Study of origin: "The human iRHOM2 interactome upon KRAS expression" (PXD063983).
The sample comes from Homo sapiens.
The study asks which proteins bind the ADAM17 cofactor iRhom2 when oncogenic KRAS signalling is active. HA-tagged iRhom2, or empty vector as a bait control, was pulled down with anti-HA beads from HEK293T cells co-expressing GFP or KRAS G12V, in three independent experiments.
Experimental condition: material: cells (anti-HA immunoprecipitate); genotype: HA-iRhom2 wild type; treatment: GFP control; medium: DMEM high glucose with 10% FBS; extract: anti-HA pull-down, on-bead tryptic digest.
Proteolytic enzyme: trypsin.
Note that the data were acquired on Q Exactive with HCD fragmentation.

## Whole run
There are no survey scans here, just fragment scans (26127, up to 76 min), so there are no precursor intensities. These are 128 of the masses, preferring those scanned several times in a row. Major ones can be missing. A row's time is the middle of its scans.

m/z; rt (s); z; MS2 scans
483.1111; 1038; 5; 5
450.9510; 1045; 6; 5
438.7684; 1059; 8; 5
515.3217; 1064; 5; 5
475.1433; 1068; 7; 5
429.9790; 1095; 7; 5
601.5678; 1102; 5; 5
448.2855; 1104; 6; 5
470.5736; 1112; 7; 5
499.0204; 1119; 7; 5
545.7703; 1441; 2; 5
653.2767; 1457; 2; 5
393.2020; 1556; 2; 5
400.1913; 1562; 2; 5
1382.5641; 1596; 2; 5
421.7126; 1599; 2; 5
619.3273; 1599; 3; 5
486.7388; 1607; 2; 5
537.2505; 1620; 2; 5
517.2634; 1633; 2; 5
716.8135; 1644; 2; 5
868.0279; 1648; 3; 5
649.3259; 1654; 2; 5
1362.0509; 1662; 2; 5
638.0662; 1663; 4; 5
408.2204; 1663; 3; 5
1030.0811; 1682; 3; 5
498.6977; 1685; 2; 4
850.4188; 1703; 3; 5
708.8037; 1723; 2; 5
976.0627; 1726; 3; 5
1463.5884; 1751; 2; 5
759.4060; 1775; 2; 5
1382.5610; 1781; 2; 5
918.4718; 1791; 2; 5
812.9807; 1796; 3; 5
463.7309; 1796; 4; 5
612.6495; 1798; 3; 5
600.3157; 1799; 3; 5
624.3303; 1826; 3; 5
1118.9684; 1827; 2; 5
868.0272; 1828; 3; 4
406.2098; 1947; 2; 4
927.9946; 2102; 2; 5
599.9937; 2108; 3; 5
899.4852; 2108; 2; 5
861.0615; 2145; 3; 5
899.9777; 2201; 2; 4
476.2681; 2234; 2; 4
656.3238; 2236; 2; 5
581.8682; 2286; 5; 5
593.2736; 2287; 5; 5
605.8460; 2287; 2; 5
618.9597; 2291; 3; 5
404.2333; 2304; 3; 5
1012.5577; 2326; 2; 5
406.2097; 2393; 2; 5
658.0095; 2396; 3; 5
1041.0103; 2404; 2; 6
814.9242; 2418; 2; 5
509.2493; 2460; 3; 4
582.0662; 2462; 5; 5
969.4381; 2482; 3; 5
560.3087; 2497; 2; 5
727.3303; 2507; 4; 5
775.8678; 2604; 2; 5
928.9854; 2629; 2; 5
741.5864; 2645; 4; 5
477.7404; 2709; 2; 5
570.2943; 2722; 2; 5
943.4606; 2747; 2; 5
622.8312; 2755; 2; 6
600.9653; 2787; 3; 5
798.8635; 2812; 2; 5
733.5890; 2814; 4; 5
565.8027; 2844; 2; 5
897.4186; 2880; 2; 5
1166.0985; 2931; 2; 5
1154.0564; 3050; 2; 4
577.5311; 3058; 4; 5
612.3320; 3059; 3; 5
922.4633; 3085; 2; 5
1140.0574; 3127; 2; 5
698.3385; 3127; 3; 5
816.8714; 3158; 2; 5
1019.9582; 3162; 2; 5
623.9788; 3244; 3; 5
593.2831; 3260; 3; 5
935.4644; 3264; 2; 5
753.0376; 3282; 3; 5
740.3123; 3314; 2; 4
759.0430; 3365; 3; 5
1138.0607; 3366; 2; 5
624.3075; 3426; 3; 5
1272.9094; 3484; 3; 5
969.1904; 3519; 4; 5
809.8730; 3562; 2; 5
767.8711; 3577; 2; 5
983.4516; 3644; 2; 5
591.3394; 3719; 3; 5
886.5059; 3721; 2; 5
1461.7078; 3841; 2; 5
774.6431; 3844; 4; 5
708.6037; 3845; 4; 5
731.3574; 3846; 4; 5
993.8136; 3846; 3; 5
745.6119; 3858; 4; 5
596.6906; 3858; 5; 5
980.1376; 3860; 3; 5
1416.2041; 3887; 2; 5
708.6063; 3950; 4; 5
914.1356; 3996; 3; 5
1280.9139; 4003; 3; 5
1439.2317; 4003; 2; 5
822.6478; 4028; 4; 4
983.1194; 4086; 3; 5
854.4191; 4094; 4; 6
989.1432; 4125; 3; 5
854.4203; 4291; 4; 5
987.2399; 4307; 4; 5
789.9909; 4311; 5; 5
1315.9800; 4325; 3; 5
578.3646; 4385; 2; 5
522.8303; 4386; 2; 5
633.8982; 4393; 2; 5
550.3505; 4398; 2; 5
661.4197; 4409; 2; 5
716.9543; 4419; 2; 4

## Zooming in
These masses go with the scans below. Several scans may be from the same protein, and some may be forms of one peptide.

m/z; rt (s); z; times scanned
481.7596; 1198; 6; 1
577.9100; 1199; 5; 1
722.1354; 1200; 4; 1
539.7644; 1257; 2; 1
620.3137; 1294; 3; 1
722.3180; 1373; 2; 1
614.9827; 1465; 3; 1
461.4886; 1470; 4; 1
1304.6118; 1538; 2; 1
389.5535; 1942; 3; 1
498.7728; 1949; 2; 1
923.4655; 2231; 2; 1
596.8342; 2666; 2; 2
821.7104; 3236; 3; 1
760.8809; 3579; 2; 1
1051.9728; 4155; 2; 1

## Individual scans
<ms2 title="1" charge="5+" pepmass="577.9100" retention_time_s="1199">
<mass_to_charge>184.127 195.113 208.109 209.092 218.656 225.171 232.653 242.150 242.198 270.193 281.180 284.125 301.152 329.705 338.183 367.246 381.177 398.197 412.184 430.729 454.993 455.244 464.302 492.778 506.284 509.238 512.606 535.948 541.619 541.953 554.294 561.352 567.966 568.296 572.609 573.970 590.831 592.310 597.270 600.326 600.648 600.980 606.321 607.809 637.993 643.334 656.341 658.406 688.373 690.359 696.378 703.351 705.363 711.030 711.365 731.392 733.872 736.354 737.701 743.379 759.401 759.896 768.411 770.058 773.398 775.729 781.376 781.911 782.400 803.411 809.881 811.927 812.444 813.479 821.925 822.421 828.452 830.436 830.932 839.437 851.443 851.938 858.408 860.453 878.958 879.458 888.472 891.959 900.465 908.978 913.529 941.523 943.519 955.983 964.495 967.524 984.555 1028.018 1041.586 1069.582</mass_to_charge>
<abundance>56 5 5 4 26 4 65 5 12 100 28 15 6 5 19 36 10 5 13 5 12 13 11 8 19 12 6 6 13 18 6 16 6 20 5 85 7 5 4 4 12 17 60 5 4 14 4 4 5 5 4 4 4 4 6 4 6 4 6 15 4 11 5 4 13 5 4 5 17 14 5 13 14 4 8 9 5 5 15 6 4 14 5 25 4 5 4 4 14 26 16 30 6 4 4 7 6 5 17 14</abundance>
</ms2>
First choice: RLPPPPPGEQPPSGSGHGRPPGARPPHR (confident, 99%)
Fragment matches:
  506.284 y4
  984.555 y9
  492.778 y9++
  696.378 y13++
  768.411 y15++
  512.606 y15+++
  811.927 y16++
  541.619 y16+++
  860.453 y17++
  573.970 y17+++
  908.978 y18++
  606.321 y18+++
  711.030 y21+++
  743.379 y22+++
  775.729 y23+++
  270.193 b2
  367.246 b3
  184.127 b3++
  464.302 b4
  232.653 b4++
  561.352 b5
  281.180 b5++
  658.406 b6
  329.705 b6++
  941.523 b9
  1069.582 b10
  967.524 y9-NH3
  590.831 y11-NH3++
  731.392 y14-NH3++
  759.401 y15-H2O++
  759.896 y15-NH3++
  803.411 y16-NH3++
  851.443 y17-H2O++
  851.938 y17-NH3++
  900.465 y18-NH3++
  964.495 y19-NH3++
  242.198 a2
  913.529 a9
  1041.586 a10
  195.113 int. PP
  284.125 int. PGE
  381.177 int. PPGE
  412.184 int. PGEQ
  509.238 int. PPGEQ
  541.953 y16+++ isotope
  711.365 y21+++ isotope

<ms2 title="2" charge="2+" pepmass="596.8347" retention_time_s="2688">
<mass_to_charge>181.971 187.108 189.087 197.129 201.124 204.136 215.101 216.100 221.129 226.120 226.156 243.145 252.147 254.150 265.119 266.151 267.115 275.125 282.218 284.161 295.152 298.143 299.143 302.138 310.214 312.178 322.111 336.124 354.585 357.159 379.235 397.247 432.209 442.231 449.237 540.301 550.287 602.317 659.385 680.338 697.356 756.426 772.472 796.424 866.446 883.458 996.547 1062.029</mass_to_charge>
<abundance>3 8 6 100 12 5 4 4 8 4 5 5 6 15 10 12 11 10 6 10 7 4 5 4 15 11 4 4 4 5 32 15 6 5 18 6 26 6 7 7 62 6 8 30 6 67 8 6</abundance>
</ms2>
First choice: (+26.02)-LGLSVFTHHR (probable, 85%)
Fragment matches:
  312.178 y2
  449.237 y3
  550.287 y4
  697.356 y5
  796.424 y6
  883.458 y7
  442.231 y7++
  996.547 y8
  197.129 b2
  310.214 b3
  397.247 b4
  295.152 y2-NH3
  432.209 y3-NH3
  379.235 b4-H2O
  282.218 a3
  187.108 int. SV
  201.124 int. LS
  275.125 int. HH

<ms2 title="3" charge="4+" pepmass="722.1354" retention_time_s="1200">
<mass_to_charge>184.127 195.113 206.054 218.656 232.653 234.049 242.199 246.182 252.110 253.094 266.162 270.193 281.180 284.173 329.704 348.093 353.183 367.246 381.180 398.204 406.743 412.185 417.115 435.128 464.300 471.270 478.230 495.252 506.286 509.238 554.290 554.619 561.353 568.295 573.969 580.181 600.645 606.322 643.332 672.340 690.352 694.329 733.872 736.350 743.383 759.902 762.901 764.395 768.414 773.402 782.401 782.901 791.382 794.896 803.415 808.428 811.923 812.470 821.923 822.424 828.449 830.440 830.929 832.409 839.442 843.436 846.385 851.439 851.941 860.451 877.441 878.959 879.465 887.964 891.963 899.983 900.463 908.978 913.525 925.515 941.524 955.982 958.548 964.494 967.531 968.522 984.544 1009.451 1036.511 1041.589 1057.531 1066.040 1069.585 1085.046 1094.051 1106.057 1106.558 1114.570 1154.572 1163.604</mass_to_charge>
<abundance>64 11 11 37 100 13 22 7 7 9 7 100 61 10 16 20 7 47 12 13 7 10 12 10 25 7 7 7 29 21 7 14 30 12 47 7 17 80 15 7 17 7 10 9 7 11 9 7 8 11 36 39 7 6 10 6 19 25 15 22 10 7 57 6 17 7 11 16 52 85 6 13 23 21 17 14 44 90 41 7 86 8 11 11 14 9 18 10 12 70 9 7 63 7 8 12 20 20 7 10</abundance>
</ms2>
Same neutral mass as scan 1, at another charge and at about the same time. The peaks in common include scan 1's y9, y15++, y16++, y17++, y17+++, y18++, y18+++ and y22+++.
First choice: RLPPPPPGEQPPSGSGHGRPPGARPPHR (confident, 99%)
Fragment matches:
  506.286 y4
  984.544 y9
  768.414 y15++
  811.923 y16++
  860.451 y17++
  573.969 y17+++
  908.978 y18++
  606.322 y18+++
  1066.040 y21++
  1114.570 y22++
  743.383 y22+++
  270.193 b2
  367.246 b3
  184.127 b3++
  464.300 b4
  232.653 b4++
  561.353 b5
  281.180 b5++
  329.704 b6++
  406.743 b8++
  941.524 b9
  471.270 b9++
  1069.585 b10
  967.531 y9-NH3
  759.902 y15-NH3++
  803.415 y16-NH3++
  851.439 y17-H2O++
  851.941 y17-NH3++
  900.463 y18-NH3++
  964.494 y19-NH3++
  1057.531 y21-NH3++
  1106.057 y22-NH3++
  1154.572 y23-NH3++
  242.199 a2
  913.525 a9
  1041.589 a10
  195.113 int. PP
  252.110 int. GHG
  381.180 int. PPGE
  412.185 int. PGEQ
  478.230 int. PPPGE
  509.238 int. PPGEQ
  1106.558 y22-NH3++ isotope

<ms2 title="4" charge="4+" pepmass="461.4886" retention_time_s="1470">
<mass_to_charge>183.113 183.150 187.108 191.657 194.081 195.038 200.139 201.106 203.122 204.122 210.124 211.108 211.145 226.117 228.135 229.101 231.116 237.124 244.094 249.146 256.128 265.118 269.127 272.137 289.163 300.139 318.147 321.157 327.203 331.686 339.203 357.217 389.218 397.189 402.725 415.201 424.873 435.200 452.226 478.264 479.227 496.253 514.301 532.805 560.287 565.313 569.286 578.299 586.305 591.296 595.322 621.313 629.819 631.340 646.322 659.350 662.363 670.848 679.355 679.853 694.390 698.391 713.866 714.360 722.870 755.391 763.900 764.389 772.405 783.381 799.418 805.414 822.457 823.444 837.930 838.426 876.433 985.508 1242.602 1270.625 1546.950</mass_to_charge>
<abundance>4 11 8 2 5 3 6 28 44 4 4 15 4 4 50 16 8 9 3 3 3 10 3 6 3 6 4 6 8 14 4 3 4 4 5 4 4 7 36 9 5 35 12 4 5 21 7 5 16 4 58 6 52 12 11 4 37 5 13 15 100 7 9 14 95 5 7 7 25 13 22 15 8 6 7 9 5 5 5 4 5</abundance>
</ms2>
First choice: APMVSVSSERHPLYNR (confident, 99%)
Fragment matches:
  289.163 y2
  452.226 y3
  565.313 y4
  662.363 y5
  331.686 y5++
  799.418 y6
  478.264 y7++
  586.305 y9++
  629.819 y10++
  679.355 y11++
  722.870 y12++
  772.405 y13++
  837.930 y14++
  300.139 b3
  591.296 b11++
  435.200 y3-NH3
  621.313 y10-NH3++
  670.848 y11-NH3++
  713.866 y12-H2O++
  714.360 y12-NH3++
  763.900 y13-NH3++
  318.147 int. MVS
  415.201 int. PMVS
  679.853 y11++ isotope
  838.426 y14++ isotope

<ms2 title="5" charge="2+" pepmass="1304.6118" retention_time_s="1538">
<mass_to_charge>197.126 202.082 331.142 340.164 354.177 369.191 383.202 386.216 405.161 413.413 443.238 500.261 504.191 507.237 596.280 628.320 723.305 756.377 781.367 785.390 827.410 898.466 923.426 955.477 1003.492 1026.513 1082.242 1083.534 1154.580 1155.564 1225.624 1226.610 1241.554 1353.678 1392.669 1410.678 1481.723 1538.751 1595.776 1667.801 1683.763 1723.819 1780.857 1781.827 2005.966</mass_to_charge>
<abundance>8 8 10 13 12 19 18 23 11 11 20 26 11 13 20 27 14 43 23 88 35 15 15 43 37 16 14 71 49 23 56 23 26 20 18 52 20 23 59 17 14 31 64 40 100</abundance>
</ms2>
First choice: VAC(+57.02)SGGAPGAGGAGGAGGAAAGAGAAGAGAGGPGGR (confident, 99%)
Fragment matches:
  386.216 y4
  443.238 y5
  500.261 y6
  628.320 y8
  756.377 y10
  827.410 y11
  898.466 y12
  955.477 y13
  1026.513 y14
  1083.534 y15
  1154.580 y16
  1225.624 y17
  1353.678 y19
  1410.678 y20
  1481.723 y21
  1538.751 y22
  1595.776 y23
  1723.819 y25
  1780.857 y26
  2005.966 y29
  1003.492 y29++
  331.142 b3
  1781.827 b25
  369.191 y4-NH3
  202.082 int. SGG
  340.164 int. PGAGG

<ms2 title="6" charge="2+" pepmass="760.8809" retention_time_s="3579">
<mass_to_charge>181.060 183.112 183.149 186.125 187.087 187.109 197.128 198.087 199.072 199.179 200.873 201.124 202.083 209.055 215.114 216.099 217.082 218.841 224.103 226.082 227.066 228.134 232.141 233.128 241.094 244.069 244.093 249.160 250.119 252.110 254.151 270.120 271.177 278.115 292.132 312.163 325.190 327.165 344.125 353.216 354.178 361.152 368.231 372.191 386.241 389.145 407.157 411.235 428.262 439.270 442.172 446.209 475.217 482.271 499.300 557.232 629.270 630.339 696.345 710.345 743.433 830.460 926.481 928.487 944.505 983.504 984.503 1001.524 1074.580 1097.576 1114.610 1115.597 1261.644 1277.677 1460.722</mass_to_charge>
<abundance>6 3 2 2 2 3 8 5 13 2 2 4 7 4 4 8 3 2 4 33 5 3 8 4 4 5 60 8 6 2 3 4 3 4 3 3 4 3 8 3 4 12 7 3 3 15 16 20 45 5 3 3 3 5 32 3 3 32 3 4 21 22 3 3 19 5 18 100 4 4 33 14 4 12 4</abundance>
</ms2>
First choice: ENYLGNSLMAPVGR (confident, 99%)
Fragment matches:
  232.141 y2
  428.262 y4
  499.300 y5
  630.339 y6
  743.433 y7
  830.460 y8
  944.505 y9
  1001.524 y10
  1114.610 y11
  1277.677 y12
  244.093 b2
  407.157 b3
  215.114 y2-NH3
  411.235 y4-NH3
  482.271 y5-NH3
  926.481 y9-H2O
  983.504 y10-H2O
  984.503 y10-NH3
  1097.576 y11-NH3
  226.082 b2-H2O
  227.066 b2-NH3
  389.145 b3-H2O
  216.099 a2
  183.112 int. SL-H2O
  197.128 int. PV
  201.124 int. SL
  202.083 int. NS
  250.119 int. NY-CO
  254.151 int. PVG
  278.115 int. NY
  325.190 int. APVG
  372.191 int. LGNS
  446.209 int. NSLM

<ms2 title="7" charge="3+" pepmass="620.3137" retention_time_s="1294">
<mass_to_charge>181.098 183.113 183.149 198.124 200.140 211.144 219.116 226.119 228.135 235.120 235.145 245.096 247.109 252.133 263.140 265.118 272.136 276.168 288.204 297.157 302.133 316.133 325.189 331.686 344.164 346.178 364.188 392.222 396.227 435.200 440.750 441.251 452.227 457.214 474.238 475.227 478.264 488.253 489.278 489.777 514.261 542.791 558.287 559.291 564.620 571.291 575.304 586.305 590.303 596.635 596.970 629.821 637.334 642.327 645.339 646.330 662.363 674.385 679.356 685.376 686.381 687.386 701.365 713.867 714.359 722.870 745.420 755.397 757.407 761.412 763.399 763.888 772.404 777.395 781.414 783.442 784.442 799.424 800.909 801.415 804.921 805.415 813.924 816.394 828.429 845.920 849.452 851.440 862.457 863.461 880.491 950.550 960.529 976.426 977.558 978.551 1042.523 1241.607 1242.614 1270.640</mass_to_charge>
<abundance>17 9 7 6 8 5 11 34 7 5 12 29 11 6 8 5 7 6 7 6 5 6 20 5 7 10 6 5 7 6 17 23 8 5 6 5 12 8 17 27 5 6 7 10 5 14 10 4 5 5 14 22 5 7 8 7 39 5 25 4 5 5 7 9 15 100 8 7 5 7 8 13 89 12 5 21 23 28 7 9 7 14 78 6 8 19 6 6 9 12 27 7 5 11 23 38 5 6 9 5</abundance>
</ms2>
Against scan 4, this peptide measures about 15.99 Da heavier. Shared peaks include scan 4's y5++, y6, y7++, y9++, y10++, y11++, y12++ and y13++. Shifted by that mass, divided by the ion's charge: that scan's b3 to 316.133, y14++ to 845.920.
First choice: APM(+15.99)VSVSSERHPLYNR (confident, 99%)
Fragment matches:
  452.227 y3
  662.363 y5
  331.686 y5++
  799.424 y6
  478.264 y7++
  542.791 y8++
  586.305 y9++
  629.821 y10++
  679.356 y11++
  722.870 y12++
  772.404 y13++
  845.920 y14++
  596.635 y15+++
  316.133 b3
  272.136 y2-NH3
  435.200 y3-NH3
  645.339 y5-NH3
  1241.607 y10-NH3
  713.867 y12-H2O++
  714.359 y12-NH3++
  763.399 y13-H2O++
  763.888 y13-NH3++
  813.924 y14-CH4SO++
  252.133 b3-CH4SO
  344.164 int. PM(+15.99)V
  488.253 int. PLYN
  1242.614 y10-NH3 isotope

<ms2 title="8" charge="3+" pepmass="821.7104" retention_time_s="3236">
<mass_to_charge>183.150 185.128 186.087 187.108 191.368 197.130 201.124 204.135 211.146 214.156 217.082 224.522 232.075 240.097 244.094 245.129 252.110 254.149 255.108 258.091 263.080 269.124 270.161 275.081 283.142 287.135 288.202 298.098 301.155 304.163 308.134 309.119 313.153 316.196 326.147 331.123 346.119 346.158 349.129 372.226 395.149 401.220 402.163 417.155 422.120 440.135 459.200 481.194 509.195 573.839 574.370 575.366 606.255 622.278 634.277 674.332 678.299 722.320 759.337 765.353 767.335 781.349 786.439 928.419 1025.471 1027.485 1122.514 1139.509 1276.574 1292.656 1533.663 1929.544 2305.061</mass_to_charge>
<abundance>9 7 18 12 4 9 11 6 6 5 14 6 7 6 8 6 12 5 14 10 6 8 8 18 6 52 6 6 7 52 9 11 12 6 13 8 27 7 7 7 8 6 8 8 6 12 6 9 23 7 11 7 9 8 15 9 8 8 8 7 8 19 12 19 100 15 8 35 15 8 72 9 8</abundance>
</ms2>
First choice: TGQIANC(+57.02)ALPC(+57.02)HNPFFSQDER as its M+1 isotope (probable, 90%)
Fragment matches:
  304.163 y2
  634.277 y5
  781.349 y6
  928.419 y7
  1025.471 y8
  1139.509 y9
  1276.574 y10
  1533.663 y12
  767.335 y12++
  287.135 b3
  402.163 y3-NH3
  269.124 b3-H2O
  759.337 b14-NH3++
  183.150 int. LP-CO
  185.128 int. IA
  186.087 int. GQ
  211.146 int. LP
  232.075 int. C(+57.02)A
  244.094 int. QD
  245.129 int. PF
  252.110 int. HN
  258.091 int. PC(+57.02)
  275.081 int. NC(+57.02)
  298.098 int. C(+57.02)H
  331.123 int. SQD
  346.119 int. ANC(+57.02)
  395.149 int. PC(+57.02)H
  417.155 int. ANC(+57.02)A
  459.200 int. IANC(+57.02)
  509.195 int. PC(+57.02)HN
  722.320 int. PFFSQD

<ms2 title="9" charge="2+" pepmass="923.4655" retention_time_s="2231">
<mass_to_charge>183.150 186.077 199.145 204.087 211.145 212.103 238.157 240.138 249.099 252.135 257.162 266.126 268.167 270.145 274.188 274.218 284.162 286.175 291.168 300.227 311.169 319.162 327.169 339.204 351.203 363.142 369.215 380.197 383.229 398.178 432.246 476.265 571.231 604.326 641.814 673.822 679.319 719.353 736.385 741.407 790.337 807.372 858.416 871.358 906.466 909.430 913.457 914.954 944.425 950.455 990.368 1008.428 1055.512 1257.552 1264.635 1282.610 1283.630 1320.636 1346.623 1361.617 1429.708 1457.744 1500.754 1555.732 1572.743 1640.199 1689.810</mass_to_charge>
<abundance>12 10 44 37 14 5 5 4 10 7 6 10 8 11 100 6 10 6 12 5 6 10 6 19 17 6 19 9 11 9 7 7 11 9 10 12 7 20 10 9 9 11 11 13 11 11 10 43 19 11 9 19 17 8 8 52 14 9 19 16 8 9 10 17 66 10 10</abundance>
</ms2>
First choice: no confident match

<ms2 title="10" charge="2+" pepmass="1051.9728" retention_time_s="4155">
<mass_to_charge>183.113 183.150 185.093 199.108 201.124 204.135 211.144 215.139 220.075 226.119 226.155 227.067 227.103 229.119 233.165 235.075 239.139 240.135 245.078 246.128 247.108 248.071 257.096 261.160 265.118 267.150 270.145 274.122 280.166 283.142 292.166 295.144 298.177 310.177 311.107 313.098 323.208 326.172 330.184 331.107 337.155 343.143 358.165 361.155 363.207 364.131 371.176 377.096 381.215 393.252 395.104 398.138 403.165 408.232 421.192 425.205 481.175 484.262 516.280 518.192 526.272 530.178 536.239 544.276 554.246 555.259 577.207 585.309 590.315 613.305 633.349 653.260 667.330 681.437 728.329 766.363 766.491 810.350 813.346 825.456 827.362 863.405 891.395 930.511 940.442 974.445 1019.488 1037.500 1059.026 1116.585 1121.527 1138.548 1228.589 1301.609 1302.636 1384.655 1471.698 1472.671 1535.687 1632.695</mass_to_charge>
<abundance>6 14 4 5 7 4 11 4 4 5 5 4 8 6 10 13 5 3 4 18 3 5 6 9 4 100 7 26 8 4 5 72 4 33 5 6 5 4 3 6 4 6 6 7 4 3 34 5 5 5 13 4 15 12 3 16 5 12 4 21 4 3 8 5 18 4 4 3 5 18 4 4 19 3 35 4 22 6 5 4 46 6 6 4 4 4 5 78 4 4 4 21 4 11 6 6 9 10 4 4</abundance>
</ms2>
First choice: FFLC(+57.02)SM(+15.99)YTPIC(+57.02)LEDYK (confident, 99%)
Fragment matches:
  310.177 y2
  425.205 y3
  554.246 y4
  667.330 y5
  827.362 y6
  940.442 y7
  1037.500 y8
  1138.548 y9
  1301.609 y10
  1535.687 y12
  295.144 b2
  408.232 b3
  292.166 y2-H2O
  536.239 y4-H2O
  1019.488 y8-H2O
  1121.527 y9-NH3
  1384.655 y11-CH4SO
  267.150 a2
  183.150 int. PI-CO
  199.108 int. TP
  211.144 int. PI
  220.075 int. C(+57.02)S-CO
  227.067 int. ED-H2O
  233.165 int. FL-CO
  235.075 int. SM(+15.99)
  245.078 int. ED
  246.128 int. LC(+57.02)-CO
  247.108 int. YT-H2O
  248.071 int. C(+57.02)S
  261.160 int. FL
  265.118 int. YT
  274.122 int. LC(+57.02)
  311.107 int. M(+15.99)Y
  343.143 int. LC(+57.02)S-H2O
  361.155 int. LC(+57.02)S
  371.176 int. PIC(+57.02)
  377.096 int. C(+57.02)SM(+15.99)-H2O
  395.104 int. C(+57.02)SM(+15.99)
  398.138 int. SM(+15.99)Y
  403.165 int. C(+57.02)LE
  421.192 int. FLC(+57.02)
  484.262 int. PIC(+57.02)L
  518.192 int. C(+57.02)LED
  613.305 int. PIC(+57.02)LE
  728.329 int. PIC(+57.02)LED

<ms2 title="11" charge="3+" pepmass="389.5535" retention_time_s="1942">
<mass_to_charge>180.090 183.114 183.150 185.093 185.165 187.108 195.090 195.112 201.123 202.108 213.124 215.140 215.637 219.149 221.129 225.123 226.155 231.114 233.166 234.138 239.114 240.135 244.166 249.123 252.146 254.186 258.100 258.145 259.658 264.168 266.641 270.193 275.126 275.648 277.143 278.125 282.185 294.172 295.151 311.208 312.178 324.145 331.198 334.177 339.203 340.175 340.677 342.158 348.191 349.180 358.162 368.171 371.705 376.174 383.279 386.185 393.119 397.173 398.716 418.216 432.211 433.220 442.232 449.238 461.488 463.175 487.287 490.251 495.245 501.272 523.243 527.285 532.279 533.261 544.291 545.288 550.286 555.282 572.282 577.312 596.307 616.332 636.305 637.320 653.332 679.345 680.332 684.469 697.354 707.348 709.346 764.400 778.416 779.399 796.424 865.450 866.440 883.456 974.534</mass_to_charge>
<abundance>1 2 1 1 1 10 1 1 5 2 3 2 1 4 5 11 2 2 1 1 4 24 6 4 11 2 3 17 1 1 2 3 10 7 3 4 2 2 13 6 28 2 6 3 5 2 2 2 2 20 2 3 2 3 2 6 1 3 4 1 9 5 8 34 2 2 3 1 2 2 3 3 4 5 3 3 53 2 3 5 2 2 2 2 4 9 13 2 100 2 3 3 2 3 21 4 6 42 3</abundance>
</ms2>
Against scan 2, the neutral mass is about 26.02 Da lighter. The peaks in common include that scan's y2, y3, y4, y5, y6, y7 and y7++.
First choice: LGLSVFTHHR (confident, 99%)
Fragment matches:
  312.178 y2
  449.238 y3
  225.123 y3++
  550.286 y4
  275.648 y4++
  697.354 y5
  349.180 y5++
  796.424 y6
  398.716 y6++
  883.456 y7
  442.232 y7++
  527.285 y9++
  295.151 y2-NH3
  432.211 y3-NH3
  532.279 y4-H2O
  533.261 y4-NH3
  266.641 y4-H2O++
  679.345 y5-H2O
  680.332 y5-NH3
  340.175 y5-H2O++
  778.416 y6-H2O
  779.399 y6-NH3
  865.450 y7-H2O
  183.114 int. LS-H2O
  187.108 int. SV
  201.123 int. LS
  221.129 int. FT-CO
  231.114 int. FT-H2O
  239.114 int. TH
  240.135 int. GLS-H2O
  249.123 int. FT
  258.145 int. GLS
  275.126 int. HH
  334.177 int. SVF
  348.191 int. VFT
  358.162 int. THH-H2O
  368.171 int. FTH-H2O
  376.174 int. THH
  386.185 int. FTH
  523.243 int. FTHH

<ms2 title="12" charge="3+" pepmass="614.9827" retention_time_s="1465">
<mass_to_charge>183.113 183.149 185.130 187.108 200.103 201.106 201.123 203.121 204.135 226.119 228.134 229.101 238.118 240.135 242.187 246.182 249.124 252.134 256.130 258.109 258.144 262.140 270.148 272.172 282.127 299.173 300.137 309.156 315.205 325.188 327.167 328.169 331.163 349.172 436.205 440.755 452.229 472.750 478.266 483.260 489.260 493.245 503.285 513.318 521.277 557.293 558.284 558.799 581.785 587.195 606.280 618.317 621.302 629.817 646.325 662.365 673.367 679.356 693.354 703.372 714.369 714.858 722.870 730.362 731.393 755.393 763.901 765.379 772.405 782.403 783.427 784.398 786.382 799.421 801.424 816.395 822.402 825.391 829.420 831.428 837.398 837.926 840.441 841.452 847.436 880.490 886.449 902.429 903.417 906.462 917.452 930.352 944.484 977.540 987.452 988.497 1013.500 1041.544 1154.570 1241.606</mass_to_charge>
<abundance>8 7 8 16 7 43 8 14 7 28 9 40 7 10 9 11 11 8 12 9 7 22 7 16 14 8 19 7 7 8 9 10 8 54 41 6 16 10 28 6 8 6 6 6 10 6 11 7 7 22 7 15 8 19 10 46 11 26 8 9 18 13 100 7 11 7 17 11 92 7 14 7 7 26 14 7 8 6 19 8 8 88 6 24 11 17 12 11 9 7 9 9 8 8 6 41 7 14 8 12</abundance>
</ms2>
Same neutral mass as scan 4, in a different charge state and at about the same time. Shared peaks include that scan's y5, y6, y7++, y10++, y11++, y12++, y13++ and y14++.
First choice: APMVSVSSERHPLYNR (confident, 99%)
Fragment matches:
  452.229 y3
  662.365 y5
  799.421 y6
  478.266 y7++
  629.817 y10++
  679.356 y11++
  722.870 y12++
  772.405 y13++
  837.926 y14++
  886.449 y15++
  300.137 b3
  782.403 y6-NH3
  1154.570 y9-NH3
  1241.606 y10-NH3
  621.302 y10-NH3++
  763.901 y13-NH3++
  829.420 y14-NH3++
  282.127 b3-H2O
  328.169 int. PMV

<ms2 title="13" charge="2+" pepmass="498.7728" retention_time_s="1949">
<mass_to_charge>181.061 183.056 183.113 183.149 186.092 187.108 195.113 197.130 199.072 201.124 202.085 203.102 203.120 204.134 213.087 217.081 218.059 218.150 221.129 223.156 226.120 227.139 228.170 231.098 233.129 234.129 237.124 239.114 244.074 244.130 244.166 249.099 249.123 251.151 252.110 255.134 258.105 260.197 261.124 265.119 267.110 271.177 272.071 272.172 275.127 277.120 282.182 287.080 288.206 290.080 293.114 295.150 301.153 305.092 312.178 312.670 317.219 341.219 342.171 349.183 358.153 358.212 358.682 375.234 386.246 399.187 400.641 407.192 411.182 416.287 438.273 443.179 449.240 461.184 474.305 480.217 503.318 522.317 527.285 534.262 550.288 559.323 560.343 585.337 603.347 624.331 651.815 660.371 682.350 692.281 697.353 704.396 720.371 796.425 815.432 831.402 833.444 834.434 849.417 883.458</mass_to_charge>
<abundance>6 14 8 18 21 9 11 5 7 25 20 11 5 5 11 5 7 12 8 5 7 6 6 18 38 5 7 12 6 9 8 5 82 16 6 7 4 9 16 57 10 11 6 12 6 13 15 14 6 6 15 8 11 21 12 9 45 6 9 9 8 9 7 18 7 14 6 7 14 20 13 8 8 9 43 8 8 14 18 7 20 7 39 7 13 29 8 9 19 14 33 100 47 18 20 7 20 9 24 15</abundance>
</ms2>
Against scan 11, this peptide measures about 170.11 Da lighter. Recurring here: scan 11's y2, y3, y4, y5, y5++, y6 and y7.
First choice: LSVFTHHR (probable, 90%)
Fragment matches:
  312.178 y2
  449.240 y3
  550.288 y4
  697.353 y5
  349.183 y5++
  796.425 y6
  883.458 y7
  201.124 b2
  295.150 y2-NH3
  183.113 b2-H2O
  282.182 b3-H2O

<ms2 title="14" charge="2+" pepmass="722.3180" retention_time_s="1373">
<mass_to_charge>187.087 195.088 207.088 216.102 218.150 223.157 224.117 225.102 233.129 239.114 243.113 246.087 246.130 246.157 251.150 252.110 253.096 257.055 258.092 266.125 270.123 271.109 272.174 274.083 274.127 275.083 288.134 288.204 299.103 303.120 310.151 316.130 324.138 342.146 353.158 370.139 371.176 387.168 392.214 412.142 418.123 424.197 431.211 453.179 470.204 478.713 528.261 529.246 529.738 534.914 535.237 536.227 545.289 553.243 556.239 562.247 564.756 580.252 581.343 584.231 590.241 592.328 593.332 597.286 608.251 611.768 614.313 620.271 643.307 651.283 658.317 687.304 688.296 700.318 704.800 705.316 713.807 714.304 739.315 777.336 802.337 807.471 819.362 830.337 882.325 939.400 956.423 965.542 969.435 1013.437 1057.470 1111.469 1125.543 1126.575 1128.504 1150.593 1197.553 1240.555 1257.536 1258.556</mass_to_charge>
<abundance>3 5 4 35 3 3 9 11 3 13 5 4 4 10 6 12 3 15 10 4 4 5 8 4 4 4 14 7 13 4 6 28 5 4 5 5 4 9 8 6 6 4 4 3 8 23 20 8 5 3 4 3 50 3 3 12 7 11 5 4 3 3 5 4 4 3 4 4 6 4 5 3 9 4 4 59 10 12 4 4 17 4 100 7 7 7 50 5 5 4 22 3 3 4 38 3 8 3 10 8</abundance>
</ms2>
First choice: WEATHNC(+57.02)PC(+57.02)LR (confident, 99%)
Fragment matches:
  288.204 y2
  545.289 y4
  705.316 y5
  353.158 y5++
  819.362 y6
  956.423 y7
  478.713 y7++
  1057.470 y8
  1128.504 y9
  564.756 y9++
  1257.536 y10
  316.130 b2
  387.168 b3
  739.315 b6
  431.211 y3-NH3
  528.261 y4-NH3
  688.296 y5-NH3
  802.337 y6-NH3
  939.400 y7-NH3
  1111.469 y9-NH3
  556.239 y9-NH3++
  620.271 y10-H2O++
  470.204 b4-H2O
  882.325 b7-NH3
  288.134 a2
  713.807 prec-NH3++
  239.114 int. TH
  252.110 int. HN
  258.092 int. C(+57.02)P
  275.083 int. NC(+57.02)
  310.151 int. ATH
  371.176 int. PC(+57.02)L
  412.142 int. HNC(+57.02)
  418.123 int. C(+57.02)PC(+57.02)
  424.197 int. ATHN
  714.304 prec-NH3++ isotope

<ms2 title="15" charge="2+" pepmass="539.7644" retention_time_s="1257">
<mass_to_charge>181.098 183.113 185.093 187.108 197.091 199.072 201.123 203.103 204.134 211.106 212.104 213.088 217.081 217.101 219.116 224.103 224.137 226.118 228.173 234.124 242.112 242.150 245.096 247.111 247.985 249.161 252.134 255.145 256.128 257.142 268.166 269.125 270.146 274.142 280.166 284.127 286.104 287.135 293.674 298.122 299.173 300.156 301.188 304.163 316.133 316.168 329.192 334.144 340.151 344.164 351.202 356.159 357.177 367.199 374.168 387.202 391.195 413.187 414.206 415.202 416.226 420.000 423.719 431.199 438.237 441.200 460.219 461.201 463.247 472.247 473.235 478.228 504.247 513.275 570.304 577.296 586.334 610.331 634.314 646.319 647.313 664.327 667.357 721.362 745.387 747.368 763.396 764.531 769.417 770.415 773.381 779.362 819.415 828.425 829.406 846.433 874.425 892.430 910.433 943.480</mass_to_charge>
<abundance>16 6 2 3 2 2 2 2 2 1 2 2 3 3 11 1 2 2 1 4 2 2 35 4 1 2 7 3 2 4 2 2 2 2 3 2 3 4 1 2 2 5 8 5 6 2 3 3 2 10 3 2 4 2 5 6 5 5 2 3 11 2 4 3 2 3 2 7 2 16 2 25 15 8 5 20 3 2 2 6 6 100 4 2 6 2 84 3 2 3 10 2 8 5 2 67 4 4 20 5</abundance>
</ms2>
First choice: APM(+15.99)VSVSSER (confident, 99%)
Fragment matches:
  304.163 y2
  391.195 y3
  478.228 y4
  577.296 y5
  664.327 y6
  763.396 y7
  910.433 y8
  504.247 y9++
  316.133 b3
  415.202 b4
  287.135 y2-NH3
  374.168 y3-NH3
  460.219 y4-H2O
  461.201 y4-NH3
  646.319 y6-H2O
  745.387 y7-H2O
  846.433 y8-CH4SO
  892.430 y8-H2O
  472.247 y9-CH4SO++
  252.134 b3-CH4SO
  298.122 b3-H2O
  351.202 b4-CH4SO
  438.237 b5-CH4SO
  187.108 int. VS
  199.072 int. SE-H2O
  217.081 int. SE
  217.101 int. PM(+15.99)-CO
  219.116 int. M(+15.99)V-CO
  245.096 int. PM(+15.99)
  247.111 int. M(+15.99)V
  256.128 int. SVS-H2O
  274.142 int. SVS
  334.144 int. M(+15.99)VS
  344.164 int. PM(+15.99)V
  431.199 int. PM(+15.99)VS

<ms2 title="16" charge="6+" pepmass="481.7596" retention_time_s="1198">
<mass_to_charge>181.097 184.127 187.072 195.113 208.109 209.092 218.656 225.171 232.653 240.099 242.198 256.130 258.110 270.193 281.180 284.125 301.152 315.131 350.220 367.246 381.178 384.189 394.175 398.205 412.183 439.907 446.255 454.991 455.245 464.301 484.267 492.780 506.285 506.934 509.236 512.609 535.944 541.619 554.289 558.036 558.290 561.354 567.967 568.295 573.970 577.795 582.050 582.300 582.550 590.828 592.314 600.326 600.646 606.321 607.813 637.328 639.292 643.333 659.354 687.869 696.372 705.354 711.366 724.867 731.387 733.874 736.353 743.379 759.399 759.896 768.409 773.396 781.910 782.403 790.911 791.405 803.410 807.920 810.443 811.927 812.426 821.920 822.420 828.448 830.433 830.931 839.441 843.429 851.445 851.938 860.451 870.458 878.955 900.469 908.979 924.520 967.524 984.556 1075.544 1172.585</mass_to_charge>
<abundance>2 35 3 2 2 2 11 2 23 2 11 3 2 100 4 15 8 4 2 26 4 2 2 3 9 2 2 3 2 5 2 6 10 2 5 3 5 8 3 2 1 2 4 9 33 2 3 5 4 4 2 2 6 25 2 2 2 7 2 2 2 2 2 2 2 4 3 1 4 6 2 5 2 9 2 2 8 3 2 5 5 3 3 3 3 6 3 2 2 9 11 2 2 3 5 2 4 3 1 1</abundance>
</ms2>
Same neutral mass as scan 1, in a different charge state and at about the same time. The peaks in common include scan 1's y15+++, y16++, y16+++, y17++, y17+++, y18++, y18+++ and y22+++.
First choice: RLPPPPPGEQPPSGSGHGRPPGARPPHR (probable, 90%)
Fragment matches:
  506.285 y4
  984.556 y9
  492.780 y9++
  768.409 y15++
  512.609 y15+++
  811.927 y16++
  541.619 y16+++
  860.451 y17++
  573.970 y17+++
  908.979 y18++
  606.321 y18+++
  743.379 y22+++
  270.193 b2
  367.246 b3
  184.127 b3++
  464.301 b4
  232.653 b4++
  561.354 b5
  281.180 b5++
  967.524 y9-NH3
  484.267 y9-NH3++
  590.828 y11-NH3++
  659.354 y12-NH3++
  687.869 y13-NH3++
  731.387 y14-NH3++
  759.399 y15-H2O++
  759.896 y15-NH3++
  803.410 y16-NH3++
  851.445 y17-H2O++
  851.938 y17-NH3++
  900.469 y18-NH3++
  350.220 b3-NH3
  242.198 a2
  187.072 int. GE
  195.113 int. PP
  240.099 int. EQ-H2O
  258.110 int. EQ
  284.125 int. PGE
  315.131 int. GEQ
  381.178 int. PPGE
  412.183 int. PGEQ
  509.236 int. PPGEQ
  812.426 y16++ isotope

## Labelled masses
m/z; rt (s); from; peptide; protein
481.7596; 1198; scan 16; RLPPPPPGEQPPSGSGHGRPPGARPPHR; FZD8
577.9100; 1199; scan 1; RLPPPPPGEQPPSGSGHGRPPGARPPHR; FZD8
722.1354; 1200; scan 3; RLPPPPPGEQPPSGSGHGRPPGARPPHR; FZD8
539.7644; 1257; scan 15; APM(+15.99)VSVSSER; FZD8
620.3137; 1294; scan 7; APM(+15.99)VSVSSERHPLYNR; FZD8
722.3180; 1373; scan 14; WEATHNC(+57.02)PC(+57.02)LR; FZD8
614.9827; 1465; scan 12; APMVSVSSERHPLYNR; FZD8
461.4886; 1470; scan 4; APMVSVSSERHPLYNR; FZD8
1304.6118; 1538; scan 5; VAC(+57.02)SGGAPGAGGAGGAGGAAAGAGAAGAGAGGPGGR; FZD8
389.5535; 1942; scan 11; LGLSVFTHHR; MMTAG2
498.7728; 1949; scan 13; LSVFTHHR; MMTAG2
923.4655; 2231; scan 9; not assigned; -
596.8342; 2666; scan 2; (+26.02)-LGLSVFTHHR; MMTAG2
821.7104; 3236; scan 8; TGQIANC(+57.02)ALPC(+57.02)HNPFFSQDER as its M+1 isotope; FZD8
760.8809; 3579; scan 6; ENYLGNSLMAPVGR; MMTAG2
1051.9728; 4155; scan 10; FFLC(+57.02)SM(+15.99)YTPIC(+57.02)LEDYK; FZD8

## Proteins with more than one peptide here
- Scans 1, 3, 4, 5, 7, 8, 10, 12, 14, 15 and 16: 7 peptides of Frizzled-8 (FZD8, Q9H461). These scans cover residues 86-101, 166-193, 236-251, 254-274, 338-373 and 561-571 of its 694 residues.
- Scans 2, 6, 11 and 13: 3 peptides of Multiple myeloma tumor-associated protein 2 (MMTAG2, Q9BU76). These scans cover residues 28-41 and 143-152 of its 263 residues.